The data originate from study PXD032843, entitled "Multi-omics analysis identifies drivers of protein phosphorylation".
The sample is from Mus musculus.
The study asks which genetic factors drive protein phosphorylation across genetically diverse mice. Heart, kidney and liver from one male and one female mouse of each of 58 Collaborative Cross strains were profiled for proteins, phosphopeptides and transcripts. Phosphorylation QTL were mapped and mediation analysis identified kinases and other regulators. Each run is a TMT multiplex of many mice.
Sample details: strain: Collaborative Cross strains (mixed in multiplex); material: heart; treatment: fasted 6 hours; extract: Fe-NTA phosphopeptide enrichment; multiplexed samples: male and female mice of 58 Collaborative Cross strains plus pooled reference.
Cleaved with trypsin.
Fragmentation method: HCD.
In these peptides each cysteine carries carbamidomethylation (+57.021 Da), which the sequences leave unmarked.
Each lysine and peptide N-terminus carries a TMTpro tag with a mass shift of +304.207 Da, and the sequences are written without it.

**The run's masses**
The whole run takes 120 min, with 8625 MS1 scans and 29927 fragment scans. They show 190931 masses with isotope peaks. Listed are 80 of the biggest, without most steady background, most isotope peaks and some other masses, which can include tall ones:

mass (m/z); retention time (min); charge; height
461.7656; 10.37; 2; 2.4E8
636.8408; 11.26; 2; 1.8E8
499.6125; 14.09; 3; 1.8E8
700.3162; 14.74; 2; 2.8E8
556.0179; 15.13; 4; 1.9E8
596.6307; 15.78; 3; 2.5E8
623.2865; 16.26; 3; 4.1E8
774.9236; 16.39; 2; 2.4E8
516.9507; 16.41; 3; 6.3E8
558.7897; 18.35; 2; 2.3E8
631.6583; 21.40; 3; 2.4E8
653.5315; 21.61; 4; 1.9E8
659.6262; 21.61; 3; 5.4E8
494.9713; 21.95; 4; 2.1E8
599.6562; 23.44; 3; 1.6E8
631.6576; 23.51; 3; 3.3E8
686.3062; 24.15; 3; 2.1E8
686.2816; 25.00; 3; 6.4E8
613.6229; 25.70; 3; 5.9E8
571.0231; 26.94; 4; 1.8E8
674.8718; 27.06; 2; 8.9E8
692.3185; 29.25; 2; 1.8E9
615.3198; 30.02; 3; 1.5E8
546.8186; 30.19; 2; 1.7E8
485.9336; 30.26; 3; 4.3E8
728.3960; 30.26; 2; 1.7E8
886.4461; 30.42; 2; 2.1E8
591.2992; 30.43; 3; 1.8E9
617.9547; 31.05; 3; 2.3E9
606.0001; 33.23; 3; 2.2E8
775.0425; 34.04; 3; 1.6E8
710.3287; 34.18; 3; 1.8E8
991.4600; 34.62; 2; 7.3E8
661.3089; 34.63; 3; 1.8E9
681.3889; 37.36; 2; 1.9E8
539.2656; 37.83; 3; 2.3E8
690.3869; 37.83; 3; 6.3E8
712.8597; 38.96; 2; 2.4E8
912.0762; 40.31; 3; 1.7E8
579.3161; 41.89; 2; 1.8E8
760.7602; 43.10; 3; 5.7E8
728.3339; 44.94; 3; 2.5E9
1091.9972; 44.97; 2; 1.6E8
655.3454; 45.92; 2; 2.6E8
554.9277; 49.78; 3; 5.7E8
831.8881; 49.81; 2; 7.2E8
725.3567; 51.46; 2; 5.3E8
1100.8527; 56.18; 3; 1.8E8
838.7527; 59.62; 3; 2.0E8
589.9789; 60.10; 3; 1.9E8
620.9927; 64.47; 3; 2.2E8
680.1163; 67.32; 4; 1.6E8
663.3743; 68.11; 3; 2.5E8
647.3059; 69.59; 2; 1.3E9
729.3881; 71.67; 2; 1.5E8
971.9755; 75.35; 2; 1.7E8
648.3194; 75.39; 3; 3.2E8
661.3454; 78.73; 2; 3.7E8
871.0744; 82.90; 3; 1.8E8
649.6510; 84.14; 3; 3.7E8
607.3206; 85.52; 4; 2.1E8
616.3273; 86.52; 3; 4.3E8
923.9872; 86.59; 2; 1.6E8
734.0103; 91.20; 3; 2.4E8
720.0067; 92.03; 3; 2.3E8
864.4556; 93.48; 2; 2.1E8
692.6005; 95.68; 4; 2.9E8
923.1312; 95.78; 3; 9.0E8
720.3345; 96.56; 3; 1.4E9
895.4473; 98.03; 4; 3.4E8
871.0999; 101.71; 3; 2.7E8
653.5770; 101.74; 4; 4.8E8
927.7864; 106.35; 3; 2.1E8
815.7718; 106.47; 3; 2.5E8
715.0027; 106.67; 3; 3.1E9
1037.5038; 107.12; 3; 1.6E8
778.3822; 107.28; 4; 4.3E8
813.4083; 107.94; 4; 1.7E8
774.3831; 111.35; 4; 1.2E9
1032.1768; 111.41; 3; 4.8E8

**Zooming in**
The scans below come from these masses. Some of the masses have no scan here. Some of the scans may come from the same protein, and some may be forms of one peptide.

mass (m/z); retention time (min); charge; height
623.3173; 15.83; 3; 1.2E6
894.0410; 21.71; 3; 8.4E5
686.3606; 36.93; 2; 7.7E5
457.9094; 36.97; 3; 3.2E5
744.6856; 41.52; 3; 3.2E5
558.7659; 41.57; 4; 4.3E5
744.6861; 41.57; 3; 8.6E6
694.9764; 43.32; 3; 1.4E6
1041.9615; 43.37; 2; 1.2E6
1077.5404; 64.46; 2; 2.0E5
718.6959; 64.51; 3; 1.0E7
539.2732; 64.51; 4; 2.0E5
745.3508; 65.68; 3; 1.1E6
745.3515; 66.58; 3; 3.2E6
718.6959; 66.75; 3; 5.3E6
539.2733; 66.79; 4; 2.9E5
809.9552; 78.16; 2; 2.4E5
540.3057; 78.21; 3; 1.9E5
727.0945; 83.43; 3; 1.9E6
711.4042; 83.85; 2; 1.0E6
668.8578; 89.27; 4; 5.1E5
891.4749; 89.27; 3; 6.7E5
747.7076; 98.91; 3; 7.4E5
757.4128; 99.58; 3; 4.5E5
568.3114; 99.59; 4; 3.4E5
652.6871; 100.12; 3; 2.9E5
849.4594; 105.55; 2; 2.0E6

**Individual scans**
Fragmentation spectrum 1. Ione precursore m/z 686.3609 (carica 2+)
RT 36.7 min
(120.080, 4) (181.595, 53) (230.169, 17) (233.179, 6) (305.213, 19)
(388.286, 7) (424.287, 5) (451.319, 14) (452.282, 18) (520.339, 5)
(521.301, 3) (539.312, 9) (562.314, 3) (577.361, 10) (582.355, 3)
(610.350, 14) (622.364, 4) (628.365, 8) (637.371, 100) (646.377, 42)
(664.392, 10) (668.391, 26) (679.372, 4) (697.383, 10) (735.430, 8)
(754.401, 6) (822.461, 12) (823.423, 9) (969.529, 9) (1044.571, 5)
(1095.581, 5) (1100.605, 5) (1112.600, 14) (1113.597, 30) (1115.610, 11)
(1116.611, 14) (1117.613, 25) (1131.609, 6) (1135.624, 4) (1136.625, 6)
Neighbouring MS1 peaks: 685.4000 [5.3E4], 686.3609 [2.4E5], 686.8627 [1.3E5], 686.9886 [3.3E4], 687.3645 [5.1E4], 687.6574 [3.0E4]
ID: FSASGS(ph)K
Conf.: high
Explained peaks: immonium F = 120.080, intact tag = 305.213, a1 = 424.287, y1 = 451.319, b1 = 452.282, y2-H3PO4 = 520.339, b2-H2O = 521.301, b2 = 539.312, y3-H3PO4 = 577.361, a3 = 582.355, b3 = 610.350, precursor-H3PO4++ = 637.371, y4-H3PO4 = 664.392, b4-H2O = 679.372, b4 = 697.383, y5-H3PO4 = 735.430, b5 = 754.401, y6-H3PO4 = 822.461, b6-H3PO4 = 823.423

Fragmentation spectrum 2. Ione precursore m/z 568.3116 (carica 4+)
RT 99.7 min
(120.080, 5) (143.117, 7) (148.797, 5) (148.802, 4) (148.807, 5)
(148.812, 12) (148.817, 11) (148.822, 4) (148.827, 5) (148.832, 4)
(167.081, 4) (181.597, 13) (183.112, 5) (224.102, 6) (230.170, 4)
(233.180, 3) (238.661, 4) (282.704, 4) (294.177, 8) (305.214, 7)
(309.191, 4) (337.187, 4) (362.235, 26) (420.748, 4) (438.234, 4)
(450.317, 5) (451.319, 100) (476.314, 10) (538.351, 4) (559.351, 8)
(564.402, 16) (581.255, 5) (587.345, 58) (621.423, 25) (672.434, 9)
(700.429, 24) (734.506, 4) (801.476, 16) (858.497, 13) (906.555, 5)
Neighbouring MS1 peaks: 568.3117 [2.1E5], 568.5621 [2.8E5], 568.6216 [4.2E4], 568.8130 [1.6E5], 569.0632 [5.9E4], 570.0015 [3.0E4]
ID: GPQITGPS(ph)LEGDLGLK
Conf.: high
Explained peaks: y2++ = 282.704, intact tag = 305.214, b1 = 362.235, y1 = 451.319, a3 = 559.351, y2 = 564.402, b3 = 587.345, y3 = 621.423, a4 = 672.434, b4 = 700.429, y4 = 734.506, b5 = 801.476, b6 = 858.497, y6 = 906.555

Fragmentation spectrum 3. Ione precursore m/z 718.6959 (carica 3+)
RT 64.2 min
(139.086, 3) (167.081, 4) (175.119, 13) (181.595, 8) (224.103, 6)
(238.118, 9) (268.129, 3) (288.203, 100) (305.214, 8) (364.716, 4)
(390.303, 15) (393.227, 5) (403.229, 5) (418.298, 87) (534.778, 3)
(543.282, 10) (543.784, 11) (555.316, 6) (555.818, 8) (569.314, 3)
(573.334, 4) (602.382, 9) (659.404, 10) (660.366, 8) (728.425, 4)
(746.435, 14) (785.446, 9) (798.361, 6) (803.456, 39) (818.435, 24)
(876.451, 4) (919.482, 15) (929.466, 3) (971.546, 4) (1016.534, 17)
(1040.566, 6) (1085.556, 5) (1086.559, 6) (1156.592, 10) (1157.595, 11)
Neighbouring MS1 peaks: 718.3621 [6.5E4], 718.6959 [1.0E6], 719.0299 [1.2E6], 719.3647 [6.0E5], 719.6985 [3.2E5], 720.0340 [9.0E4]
ID: LPSGSGPAS(ph)PTTGSAVDIR
Conf.: high
Explained peaks: y1 = 175.119, y2 = 288.203, intact tag = 305.214, a1 = 390.303, y3 = 403.229, b1 = 418.298, y11-H3PO4++ = 543.282, y11-H3PO4++ isotope = 543.784, y5 = 573.334, b3 = 602.382, b4 = 659.404, y6 = 660.366, b5-H2O = 728.425, b5 = 746.435, b6-H2O = 785.446, b6 = 803.456, y8 = 818.435, y9 = 919.482, b8 = 971.546, y10 = 1016.534, b9-H3PO4 = 1040.566, y11-H3PO4 = 1085.556, y11-H3PO4 isotope = 1086.559, y12-H3PO4 = 1156.592, y12-H3PO4 isotope = 1157.595

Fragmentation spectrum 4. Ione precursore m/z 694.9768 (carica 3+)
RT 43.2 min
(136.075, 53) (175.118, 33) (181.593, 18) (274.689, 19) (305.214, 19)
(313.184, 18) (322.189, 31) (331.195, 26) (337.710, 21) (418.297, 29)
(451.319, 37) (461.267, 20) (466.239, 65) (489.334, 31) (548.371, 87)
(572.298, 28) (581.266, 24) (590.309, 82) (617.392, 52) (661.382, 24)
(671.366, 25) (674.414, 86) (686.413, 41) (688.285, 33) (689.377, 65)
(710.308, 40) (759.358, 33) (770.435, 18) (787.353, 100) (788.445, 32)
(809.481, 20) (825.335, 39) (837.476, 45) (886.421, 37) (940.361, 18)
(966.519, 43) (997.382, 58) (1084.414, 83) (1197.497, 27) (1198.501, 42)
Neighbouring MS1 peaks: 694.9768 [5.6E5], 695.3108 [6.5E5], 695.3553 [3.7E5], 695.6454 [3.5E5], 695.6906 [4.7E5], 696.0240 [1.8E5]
ID: SS(ph)EVVLSGDDEDYQR
Conf.: medium
Other contenders: S(ph)SEVVLSGDDEDYQR (very low)
Positional isomers that this scan does not fully resolve.
Explained peaks for the first candidate: immonium Y = 136.075, y1 = 175.118, intact tag = 305.214, b2-H3PO4 = 461.267, y3 = 466.239, y4 = 581.266, b3-H3PO4 = 590.309, b3 = 688.285, b4-H3PO4 = 689.377, y5 = 710.308, a4 = 759.358, b4 = 787.353, b5-H3PO4 = 788.445, y6 = 825.335, b5 = 886.421, y7 = 940.361, y8 = 997.382, y9 = 1084.414, y10 = 1197.497

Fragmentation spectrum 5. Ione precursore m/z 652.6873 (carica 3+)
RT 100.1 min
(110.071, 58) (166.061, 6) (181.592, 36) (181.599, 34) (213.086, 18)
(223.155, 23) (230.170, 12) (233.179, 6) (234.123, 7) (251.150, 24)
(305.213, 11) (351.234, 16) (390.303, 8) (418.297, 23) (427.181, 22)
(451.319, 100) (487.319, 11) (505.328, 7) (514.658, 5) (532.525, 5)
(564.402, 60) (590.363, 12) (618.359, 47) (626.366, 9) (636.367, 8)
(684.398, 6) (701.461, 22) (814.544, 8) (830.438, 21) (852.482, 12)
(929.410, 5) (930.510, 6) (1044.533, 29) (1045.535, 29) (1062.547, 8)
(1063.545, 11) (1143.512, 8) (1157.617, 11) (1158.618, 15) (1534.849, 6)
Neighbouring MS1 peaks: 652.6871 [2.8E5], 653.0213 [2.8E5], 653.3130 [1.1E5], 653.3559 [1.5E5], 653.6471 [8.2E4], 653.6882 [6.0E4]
ID: IS(ph)MPDVDLHIK
Conf.: low
Other contenders: IS(ph)MPDVDLHLK (low)
The I/L forms fit the peaks equally well.
Explained peaks for the first candidate: immonium H = 110.071, int(PD) = 213.086, int(LH-CO) = 223.155, int(LH) = 251.150, intact tag = 305.213, y3++ = 351.234, a1 = 390.303, b1 = 418.297, int(PDVD) = 427.181, y1 = 451.319, b2-H3PO4 = 487.319, y2 = 564.402, b3-H3PO4 = 618.359, y3 = 701.461, y4 = 814.544, b5-H3PO4 = 830.438, b7-H3PO4 = 1044.533, b7-H3PO4 isotope = 1045.535, b8-H3PO4 = 1157.617, b8-H3PO4 isotope = 1158.618

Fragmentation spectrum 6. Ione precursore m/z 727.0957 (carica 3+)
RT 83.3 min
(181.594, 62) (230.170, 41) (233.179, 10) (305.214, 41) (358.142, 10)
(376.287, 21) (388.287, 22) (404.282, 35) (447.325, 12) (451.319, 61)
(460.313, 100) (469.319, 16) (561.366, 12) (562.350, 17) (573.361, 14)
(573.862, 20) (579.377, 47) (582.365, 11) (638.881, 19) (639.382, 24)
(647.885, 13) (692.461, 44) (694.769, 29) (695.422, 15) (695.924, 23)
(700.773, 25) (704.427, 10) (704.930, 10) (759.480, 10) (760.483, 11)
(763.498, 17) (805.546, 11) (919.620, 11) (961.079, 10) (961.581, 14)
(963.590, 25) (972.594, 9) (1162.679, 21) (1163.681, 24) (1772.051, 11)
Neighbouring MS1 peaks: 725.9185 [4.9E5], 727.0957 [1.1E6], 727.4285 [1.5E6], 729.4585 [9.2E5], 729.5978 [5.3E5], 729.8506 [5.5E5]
ID: VKT(ph)PEMIIQK
Conf.: high
Explained peaks: intact tag = 305.214, int(PEM) = 358.142, a1 = 376.287, b1 = 404.282, y1 = 451.319, b3-H3PO4++ = 460.313, y2-H2O = 561.366, y2-NH3 = 562.350, b5-H3PO4++ = 573.361, b5-H3PO4++ isotope = 573.862, y2 = 579.377, b6-H3PO4++ = 638.881, b6-H3PO4++ isotope = 639.382, y3 = 692.461, b7-H3PO4++ = 695.422, b7-H3PO4++ isotope = 695.924, y4 = 805.546, b3-H3PO4 = 919.620, y7 = 1162.679, y7 isotope = 1163.681

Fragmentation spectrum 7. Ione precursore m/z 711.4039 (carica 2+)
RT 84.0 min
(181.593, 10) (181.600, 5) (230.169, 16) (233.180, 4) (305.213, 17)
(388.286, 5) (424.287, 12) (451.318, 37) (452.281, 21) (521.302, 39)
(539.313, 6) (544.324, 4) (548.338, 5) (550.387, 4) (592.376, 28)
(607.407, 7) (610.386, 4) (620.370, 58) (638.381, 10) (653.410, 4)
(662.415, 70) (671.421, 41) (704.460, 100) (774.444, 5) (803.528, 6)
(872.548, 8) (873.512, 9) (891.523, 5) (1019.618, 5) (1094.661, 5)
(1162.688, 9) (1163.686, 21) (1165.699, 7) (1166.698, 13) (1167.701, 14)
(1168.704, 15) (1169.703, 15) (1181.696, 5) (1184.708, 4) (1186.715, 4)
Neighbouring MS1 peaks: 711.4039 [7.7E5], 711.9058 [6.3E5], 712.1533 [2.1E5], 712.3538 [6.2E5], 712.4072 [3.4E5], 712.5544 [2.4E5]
ID: FS(ph)VPGVK
Conf.: high
Explained peaks: intact tag = 305.213, a1 = 424.287, y1 = 451.318, b1 = 452.281, b2-H3PO4 = 521.302, y2 = 550.387, y3 = 607.407, b3-H3PO4 = 620.370, precursor-H3PO4++ = 662.415, y4 = 704.460, b5-H3PO4 = 774.444, y5 = 803.528, y6-H3PO4 = 872.548, b6-H3PO4 = 873.512

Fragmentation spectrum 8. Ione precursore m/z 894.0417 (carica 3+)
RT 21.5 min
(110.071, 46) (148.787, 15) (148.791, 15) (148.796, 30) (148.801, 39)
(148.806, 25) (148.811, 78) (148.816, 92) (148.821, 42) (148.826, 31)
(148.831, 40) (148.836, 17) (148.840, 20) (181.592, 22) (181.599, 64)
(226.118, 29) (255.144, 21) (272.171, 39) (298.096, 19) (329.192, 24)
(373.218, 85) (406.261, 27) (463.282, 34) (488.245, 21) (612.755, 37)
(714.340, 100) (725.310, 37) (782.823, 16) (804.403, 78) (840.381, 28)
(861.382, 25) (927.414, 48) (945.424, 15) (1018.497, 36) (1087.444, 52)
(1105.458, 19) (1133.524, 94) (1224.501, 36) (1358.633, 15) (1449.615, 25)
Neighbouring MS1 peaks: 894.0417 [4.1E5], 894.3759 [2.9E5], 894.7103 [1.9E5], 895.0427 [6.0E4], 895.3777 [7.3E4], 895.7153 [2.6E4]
ID: TGPEDVDDPQHCSGS(ph)PEDTPR
Conf.: high
Explained peaks: immonium H = 110.071, int(PQ) = 226.118, y2-NH3 = 255.144, y2 = 272.171, int(HC) = 298.096, y3 = 373.218, b1 = 406.261, b2 = 463.282, y4 = 488.245, y11-H3PO4++ = 612.755, y6 = 714.340, y13-H3PO4++ = 725.310, y14-H3PO4++ = 782.823, b5 = 804.403, y8-H3PO4 = 840.381, precursor-H3PO4+++ = 861.382, y9-H3PO4 = 927.414, b7 = 1018.497, y10-H3PO4 = 1087.444, b18-H3PO4++ = 1105.458, b8 = 1133.524, y11-H3PO4 = 1224.501, b10 = 1358.633, y13-H3PO4 = 1449.615

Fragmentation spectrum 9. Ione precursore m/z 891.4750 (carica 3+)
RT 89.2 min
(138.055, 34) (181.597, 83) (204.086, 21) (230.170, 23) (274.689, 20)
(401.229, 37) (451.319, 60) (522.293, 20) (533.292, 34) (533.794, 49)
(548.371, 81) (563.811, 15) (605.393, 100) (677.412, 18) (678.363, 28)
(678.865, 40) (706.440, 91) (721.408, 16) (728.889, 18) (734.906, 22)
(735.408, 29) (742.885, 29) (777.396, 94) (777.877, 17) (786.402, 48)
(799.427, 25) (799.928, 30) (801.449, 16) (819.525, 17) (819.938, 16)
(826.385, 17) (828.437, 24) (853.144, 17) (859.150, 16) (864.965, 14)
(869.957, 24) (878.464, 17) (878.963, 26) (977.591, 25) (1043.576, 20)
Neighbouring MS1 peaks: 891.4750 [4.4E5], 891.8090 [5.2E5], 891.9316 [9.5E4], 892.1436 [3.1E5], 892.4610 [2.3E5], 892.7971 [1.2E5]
ID: GS(ph)RVDIETPNLEGTLTGPK
Conf.: high
Explained peaks: y2++ = 274.689, b5-H3PO4++ = 401.229, y1 = 451.319, b7-H3PO4++ = 522.293, y2 = 548.371, y3 = 605.393, b10-H3PO4++ = 678.363, b10-H3PO4++ isotope = 678.865, y4 = 706.440, b11-H3PO4++ = 734.906, b11-H3PO4++ isotope = 735.408, b12-H3PO4++ = 799.427, b12-H3PO4++ isotope = 799.928, b5-H3PO4 = 801.449, y5 = 819.525, b14-H3PO4++ = 878.464, b14-H3PO4++ isotope = 878.963, y7 = 977.591, b7-H3PO4 = 1043.576

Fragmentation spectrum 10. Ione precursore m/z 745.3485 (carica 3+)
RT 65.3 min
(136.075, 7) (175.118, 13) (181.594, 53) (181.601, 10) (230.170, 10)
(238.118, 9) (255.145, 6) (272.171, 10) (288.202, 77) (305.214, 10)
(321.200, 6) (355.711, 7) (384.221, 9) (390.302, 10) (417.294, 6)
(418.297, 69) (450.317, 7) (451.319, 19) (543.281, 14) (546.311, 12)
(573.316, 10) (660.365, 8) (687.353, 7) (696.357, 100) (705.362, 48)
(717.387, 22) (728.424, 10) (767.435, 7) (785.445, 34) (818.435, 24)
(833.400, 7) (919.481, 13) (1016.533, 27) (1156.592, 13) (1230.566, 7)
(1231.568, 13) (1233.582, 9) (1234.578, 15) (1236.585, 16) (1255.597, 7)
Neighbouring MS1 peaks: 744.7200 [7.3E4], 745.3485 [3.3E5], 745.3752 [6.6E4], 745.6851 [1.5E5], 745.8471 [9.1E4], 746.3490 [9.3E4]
Compared with scan 3, the neutral mass is about 79.96 Da heavier. The peaks in common include that scan's b1, y1, y2, y6, y8, y9 and y10.
ID: LPS(ph)GSGPAS(ph)PTTGSAVDIR
Conf.: medium
Other contenders: LPSGS(ph)GPAS(ph)PTTGSAVDIR (very low)
Positional isomers that this scan does not fully resolve.
Explained peaks for the first candidate: y1 = 175.118, y2 = 288.202, intact tag = 305.214, a1 = 390.302, b1 = 418.297, y11-H3PO4++ = 543.281, y6 = 660.365, y7 = 717.387, b5-H3PO4 = 728.424, b6-H3PO4 = 785.445, y8 = 818.435, y9 = 919.481, y10 = 1016.533, y12-H3PO4 = 1156.592

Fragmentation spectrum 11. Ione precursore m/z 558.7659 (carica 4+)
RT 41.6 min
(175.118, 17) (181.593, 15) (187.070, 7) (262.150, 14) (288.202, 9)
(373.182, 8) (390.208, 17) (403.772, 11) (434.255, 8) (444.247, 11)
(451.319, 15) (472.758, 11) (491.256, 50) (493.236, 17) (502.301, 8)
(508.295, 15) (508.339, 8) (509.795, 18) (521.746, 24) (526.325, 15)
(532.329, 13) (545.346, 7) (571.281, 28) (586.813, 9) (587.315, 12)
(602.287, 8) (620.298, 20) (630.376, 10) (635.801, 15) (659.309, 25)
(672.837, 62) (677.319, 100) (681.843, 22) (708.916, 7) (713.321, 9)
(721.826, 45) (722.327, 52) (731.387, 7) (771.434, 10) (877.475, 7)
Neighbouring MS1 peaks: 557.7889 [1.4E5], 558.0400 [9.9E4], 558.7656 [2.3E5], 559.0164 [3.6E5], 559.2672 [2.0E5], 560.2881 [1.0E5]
ID: LRS(ph)EDGVEGDLGETQSR
Conf.: high
Explained peaks: y1 = 175.118, int(EG) = 187.070, y2 = 262.150, y3-NH3 = 373.182, y3 = 390.208, b5-H3PO4++ = 444.247, b6-H3PO4++ = 472.758, y4 = 491.256, b5++ = 493.236, b6++ = 521.746, b7++ = 571.281, b8-H3PO4++ = 586.813, b8-H3PO4++ isotope = 587.315, y5-H2O = 602.287, y5 = 620.298, b8++ = 635.801, y6-H2O = 659.309, b10-H3PO4++ = 672.837, y6 = 677.319, b10++ = 721.826, b10++ isotope = 722.327

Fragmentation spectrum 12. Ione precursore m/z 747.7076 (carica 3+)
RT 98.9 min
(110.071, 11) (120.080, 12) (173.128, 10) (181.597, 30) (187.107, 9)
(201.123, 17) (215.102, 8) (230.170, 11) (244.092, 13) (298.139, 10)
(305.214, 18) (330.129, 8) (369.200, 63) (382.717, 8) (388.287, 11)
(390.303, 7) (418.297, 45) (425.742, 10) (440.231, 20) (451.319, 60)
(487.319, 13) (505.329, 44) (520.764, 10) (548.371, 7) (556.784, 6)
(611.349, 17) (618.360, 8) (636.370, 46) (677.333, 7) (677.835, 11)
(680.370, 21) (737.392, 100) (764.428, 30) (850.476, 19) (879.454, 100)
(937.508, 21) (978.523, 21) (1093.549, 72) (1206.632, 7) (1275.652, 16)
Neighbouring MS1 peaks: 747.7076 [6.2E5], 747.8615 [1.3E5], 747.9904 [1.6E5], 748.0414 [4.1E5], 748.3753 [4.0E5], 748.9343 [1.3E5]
ID: ISMQDVDLSLGS(ph)CK
Conf.: high
Explained peaks: int(LS-CO) = 173.128, int(DV-CO) = 187.107, int(LS) = 201.123, int(DV) = 215.102, int(QD) = 244.092, intact tag = 305.214, int(DVD) = 330.129, y4-H3PO4++ = 369.200, a1 = 390.303, b1 = 418.297, y5-H3PO4++ = 425.742, y1 = 451.319, b2-H2O = 487.319, b2 = 505.329, y2 = 611.349, b3-H2O = 618.360, b3 = 636.370, y3-H3PO4 = 680.370, y4-H3PO4 = 737.392, b4 = 764.428, y5-H3PO4 = 850.476, b5 = 879.454, y6-H3PO4 = 937.508, b6 = 978.523, b7 = 1093.549, b8 = 1206.632, b9-H2O = 1275.652

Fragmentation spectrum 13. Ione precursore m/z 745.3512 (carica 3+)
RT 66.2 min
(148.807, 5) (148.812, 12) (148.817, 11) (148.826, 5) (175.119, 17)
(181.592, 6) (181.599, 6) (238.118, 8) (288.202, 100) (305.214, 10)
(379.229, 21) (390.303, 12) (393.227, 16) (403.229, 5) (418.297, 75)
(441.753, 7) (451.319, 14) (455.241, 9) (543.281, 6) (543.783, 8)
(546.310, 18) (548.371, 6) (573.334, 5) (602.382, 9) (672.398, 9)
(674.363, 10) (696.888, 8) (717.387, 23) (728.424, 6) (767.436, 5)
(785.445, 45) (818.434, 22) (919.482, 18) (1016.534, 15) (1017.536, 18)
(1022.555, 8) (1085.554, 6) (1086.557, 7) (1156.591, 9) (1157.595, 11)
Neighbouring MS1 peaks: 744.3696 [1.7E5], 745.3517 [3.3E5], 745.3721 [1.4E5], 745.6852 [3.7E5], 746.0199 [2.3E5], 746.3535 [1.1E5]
Relative to scan 3, this peptide measures about 79.97 Da heavier. Shared peaks include scan 3's b3, y1, y2, y3, y5, y8, y9 and y10.
ID: LPSGS(ph)GPAS(ph)PTTGSAVDIR
Conf.: fairly high
Explained peaks: y1 = 175.119, y2 = 288.202, intact tag = 305.214, a1 = 390.303, y3 = 403.229, b1 = 418.297, y11-H3PO4++ = 543.281, y11-H3PO4++ isotope = 543.783, y5 = 573.334, b3 = 602.382, y7 = 717.387, b5-H3PO4 = 728.424, b6-H3PO4 = 785.445, y8 = 818.434, y9 = 919.482, y10 = 1016.534, y10 isotope = 1017.536, y11-H3PO4 = 1085.554, y11-H3PO4 isotope = 1086.557, y12-H3PO4 = 1156.591, y12-H3PO4 isotope = 1157.595

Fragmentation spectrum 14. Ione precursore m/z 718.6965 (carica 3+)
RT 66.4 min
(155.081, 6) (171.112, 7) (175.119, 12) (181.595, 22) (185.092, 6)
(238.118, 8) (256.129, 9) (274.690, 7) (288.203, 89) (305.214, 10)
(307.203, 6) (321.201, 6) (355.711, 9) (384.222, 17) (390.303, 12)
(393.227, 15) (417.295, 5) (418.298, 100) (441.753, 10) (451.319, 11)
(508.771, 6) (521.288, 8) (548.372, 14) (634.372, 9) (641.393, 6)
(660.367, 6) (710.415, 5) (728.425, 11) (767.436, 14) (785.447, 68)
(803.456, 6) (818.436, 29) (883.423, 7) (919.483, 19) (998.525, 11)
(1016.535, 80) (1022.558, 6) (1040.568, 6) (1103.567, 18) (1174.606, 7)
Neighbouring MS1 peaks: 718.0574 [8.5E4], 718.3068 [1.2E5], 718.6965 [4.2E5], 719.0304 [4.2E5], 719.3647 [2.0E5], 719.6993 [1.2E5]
Same precursor as scan 3, but 2 min later. A modification may sit on another residue here, which would move the fragments between the two sites. Recurring here: that scan's b1, y1, y2, y6, y8, y9 and y10.
ID: LPS(ph)GSGPASPTTGSAVDIR
Conf.: fairly high
Other contenders: LPSGS(ph)GPASPTTGSAVDIR (very low)
Positional isomers that this scan does not fully resolve.
Explained peaks for the first candidate: int(GP) = 155.081, int(AV) = 171.112, y1 = 175.119, int(SP) = 185.092, int(PAS-H2O) = 238.118, int(PAS) = 256.129, y2 = 288.203, intact tag = 305.214, a1 = 390.303, b1 = 418.298, y10++ = 508.771, b4-H3PO4 = 641.393, y6 = 660.367, b5-H3PO4 = 728.425, b6-H3PO4 = 785.447, y8 = 818.436, b6 = 883.423, y9 = 919.483, y10-H2O = 998.525, y10 = 1016.535, b9-H3PO4 = 1040.568, y11 = 1103.567, y12 = 1174.606

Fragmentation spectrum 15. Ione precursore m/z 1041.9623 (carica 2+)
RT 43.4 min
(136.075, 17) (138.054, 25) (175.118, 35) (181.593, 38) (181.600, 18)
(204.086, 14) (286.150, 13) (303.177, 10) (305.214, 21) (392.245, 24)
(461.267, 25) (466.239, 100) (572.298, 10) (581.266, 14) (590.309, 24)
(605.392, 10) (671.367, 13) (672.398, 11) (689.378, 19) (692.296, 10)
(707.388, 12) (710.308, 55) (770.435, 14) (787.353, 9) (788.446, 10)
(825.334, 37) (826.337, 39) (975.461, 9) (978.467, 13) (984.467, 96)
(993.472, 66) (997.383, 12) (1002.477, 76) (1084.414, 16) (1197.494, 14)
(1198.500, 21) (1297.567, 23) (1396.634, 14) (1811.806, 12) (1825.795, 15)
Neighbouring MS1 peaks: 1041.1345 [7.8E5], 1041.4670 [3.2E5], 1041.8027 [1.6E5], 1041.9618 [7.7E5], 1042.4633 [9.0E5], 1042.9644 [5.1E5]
ID: SS(ph)EVVLSGDDEDYQR
Conf.: high
Explained peaks: immonium Y = 136.075, y1 = 175.118, y2-NH3 = 286.150, y2 = 303.177, intact tag = 305.214, b1 = 392.245, b2-H3PO4 = 461.267, y3 = 466.239, y4 = 581.266, b3-H3PO4 = 590.309, b4-H3PO4 = 689.378, y5-H2O = 692.296, y5 = 710.308, b4 = 787.353, b5-H3PO4 = 788.446, y6 = 825.334, y6 isotope = 826.337, y8 = 997.383, y9 = 1084.414, y10 = 1197.494

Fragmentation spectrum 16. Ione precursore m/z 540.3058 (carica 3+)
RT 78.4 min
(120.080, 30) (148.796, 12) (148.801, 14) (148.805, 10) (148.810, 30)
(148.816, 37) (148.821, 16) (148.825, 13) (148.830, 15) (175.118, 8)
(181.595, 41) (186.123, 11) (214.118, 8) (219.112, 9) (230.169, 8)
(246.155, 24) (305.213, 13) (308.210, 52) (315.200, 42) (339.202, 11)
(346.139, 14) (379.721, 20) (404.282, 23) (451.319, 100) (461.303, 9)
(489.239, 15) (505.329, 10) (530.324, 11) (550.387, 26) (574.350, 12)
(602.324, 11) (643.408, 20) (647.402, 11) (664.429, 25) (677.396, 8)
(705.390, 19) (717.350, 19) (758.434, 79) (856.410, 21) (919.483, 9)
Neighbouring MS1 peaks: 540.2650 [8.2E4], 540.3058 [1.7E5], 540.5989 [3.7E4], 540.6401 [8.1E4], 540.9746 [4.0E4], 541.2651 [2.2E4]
ID: VGS(ph)LDVNVK
Conf.: high
Explained peaks: intact tag = 305.213, b1 = 404.282, y1 = 451.319, b2 = 461.303, b3-H3PO4 = 530.324, y2 = 550.387, b4-H3PO4 = 643.408, y3-NH3 = 647.402, y3 = 664.429, b5-H3PO4 = 758.434, b5 = 856.410

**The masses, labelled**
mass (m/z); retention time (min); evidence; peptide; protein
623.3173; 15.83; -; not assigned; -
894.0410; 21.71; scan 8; TGPEDVDDPQHCSGS(ph)PEDTPR; Dock6
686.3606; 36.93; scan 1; FSASGS(ph)K; Ahnak
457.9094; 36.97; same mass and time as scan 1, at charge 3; FSASGS(ph)K; Ahnak
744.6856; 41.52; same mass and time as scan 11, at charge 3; LRS(ph)EDGVEGDLGETQSR; Ahnak
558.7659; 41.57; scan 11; LRS(ph)EDGVEGDLGETQSR; Ahnak
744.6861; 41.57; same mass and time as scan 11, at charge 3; LRS(ph)EDGVEGDLGETQSR; Ahnak
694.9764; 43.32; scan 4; SS(ph)EVVLSGDDEDYQR (site uncertain); Ahnak
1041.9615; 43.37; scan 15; SS(ph)EVVLSGDDEDYQR; Ahnak
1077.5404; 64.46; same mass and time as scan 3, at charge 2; LPSGSGPAS(ph)PTTGSAVDIR; Ahnak
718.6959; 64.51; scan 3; LPSGSGPAS(ph)PTTGSAVDIR; Ahnak
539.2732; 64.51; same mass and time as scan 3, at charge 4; LPSGSGPAS(ph)PTTGSAVDIR; Ahnak
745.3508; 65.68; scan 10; LPS(ph)GSGPAS(ph)PTTGSAVDIR (site uncertain); Ahnak
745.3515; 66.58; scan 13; LPSGS(ph)GPAS(ph)PTTGSAVDIR; Ahnak
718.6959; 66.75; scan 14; LPS(ph)GSGPASPTTGSAVDIR (site uncertain); Ahnak
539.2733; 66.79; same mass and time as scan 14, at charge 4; LPS(ph)GSGPASPTTGSAVDIR (site uncertain); Ahnak
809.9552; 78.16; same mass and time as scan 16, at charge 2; VGS(ph)LDVNVK; Ahnak
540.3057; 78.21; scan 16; VGS(ph)LDVNVK; Ahnak
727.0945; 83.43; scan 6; VKT(ph)PEMIIQK; Ahnak
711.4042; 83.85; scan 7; FS(ph)VPGVK; Ahnak
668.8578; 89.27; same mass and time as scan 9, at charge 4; GS(ph)RVDIETPNLEGTLTGPK; Ahnak
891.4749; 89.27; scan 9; GS(ph)RVDIETPNLEGTLTGPK; Ahnak
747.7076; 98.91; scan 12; ISMQDVDLSLGS(ph)CK; Ahnak
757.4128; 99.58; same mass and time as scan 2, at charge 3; GPQITGPS(ph)LEGDLGLK; Ahnak
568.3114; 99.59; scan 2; GPQITGPS(ph)LEGDLGLK; Ahnak
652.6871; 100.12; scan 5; IS(ph)MPDVDLHIK (I or L uncertain); Ahnak
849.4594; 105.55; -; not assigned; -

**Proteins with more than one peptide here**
- Scans 1, 2, 3, 4, 5, 6, 7, 9, 10, 11, 12, 13, 14, 15 and 16: 11 peptides of AHNAK nucleoprotein (Ahnak, E9Q616). These scans cover residues 110-124, 134-150, 209-227, 255-263, 378-393, 445-451, 494-503, 506-519, 544-562, 637-643 and 698-708 of its 5656 residues.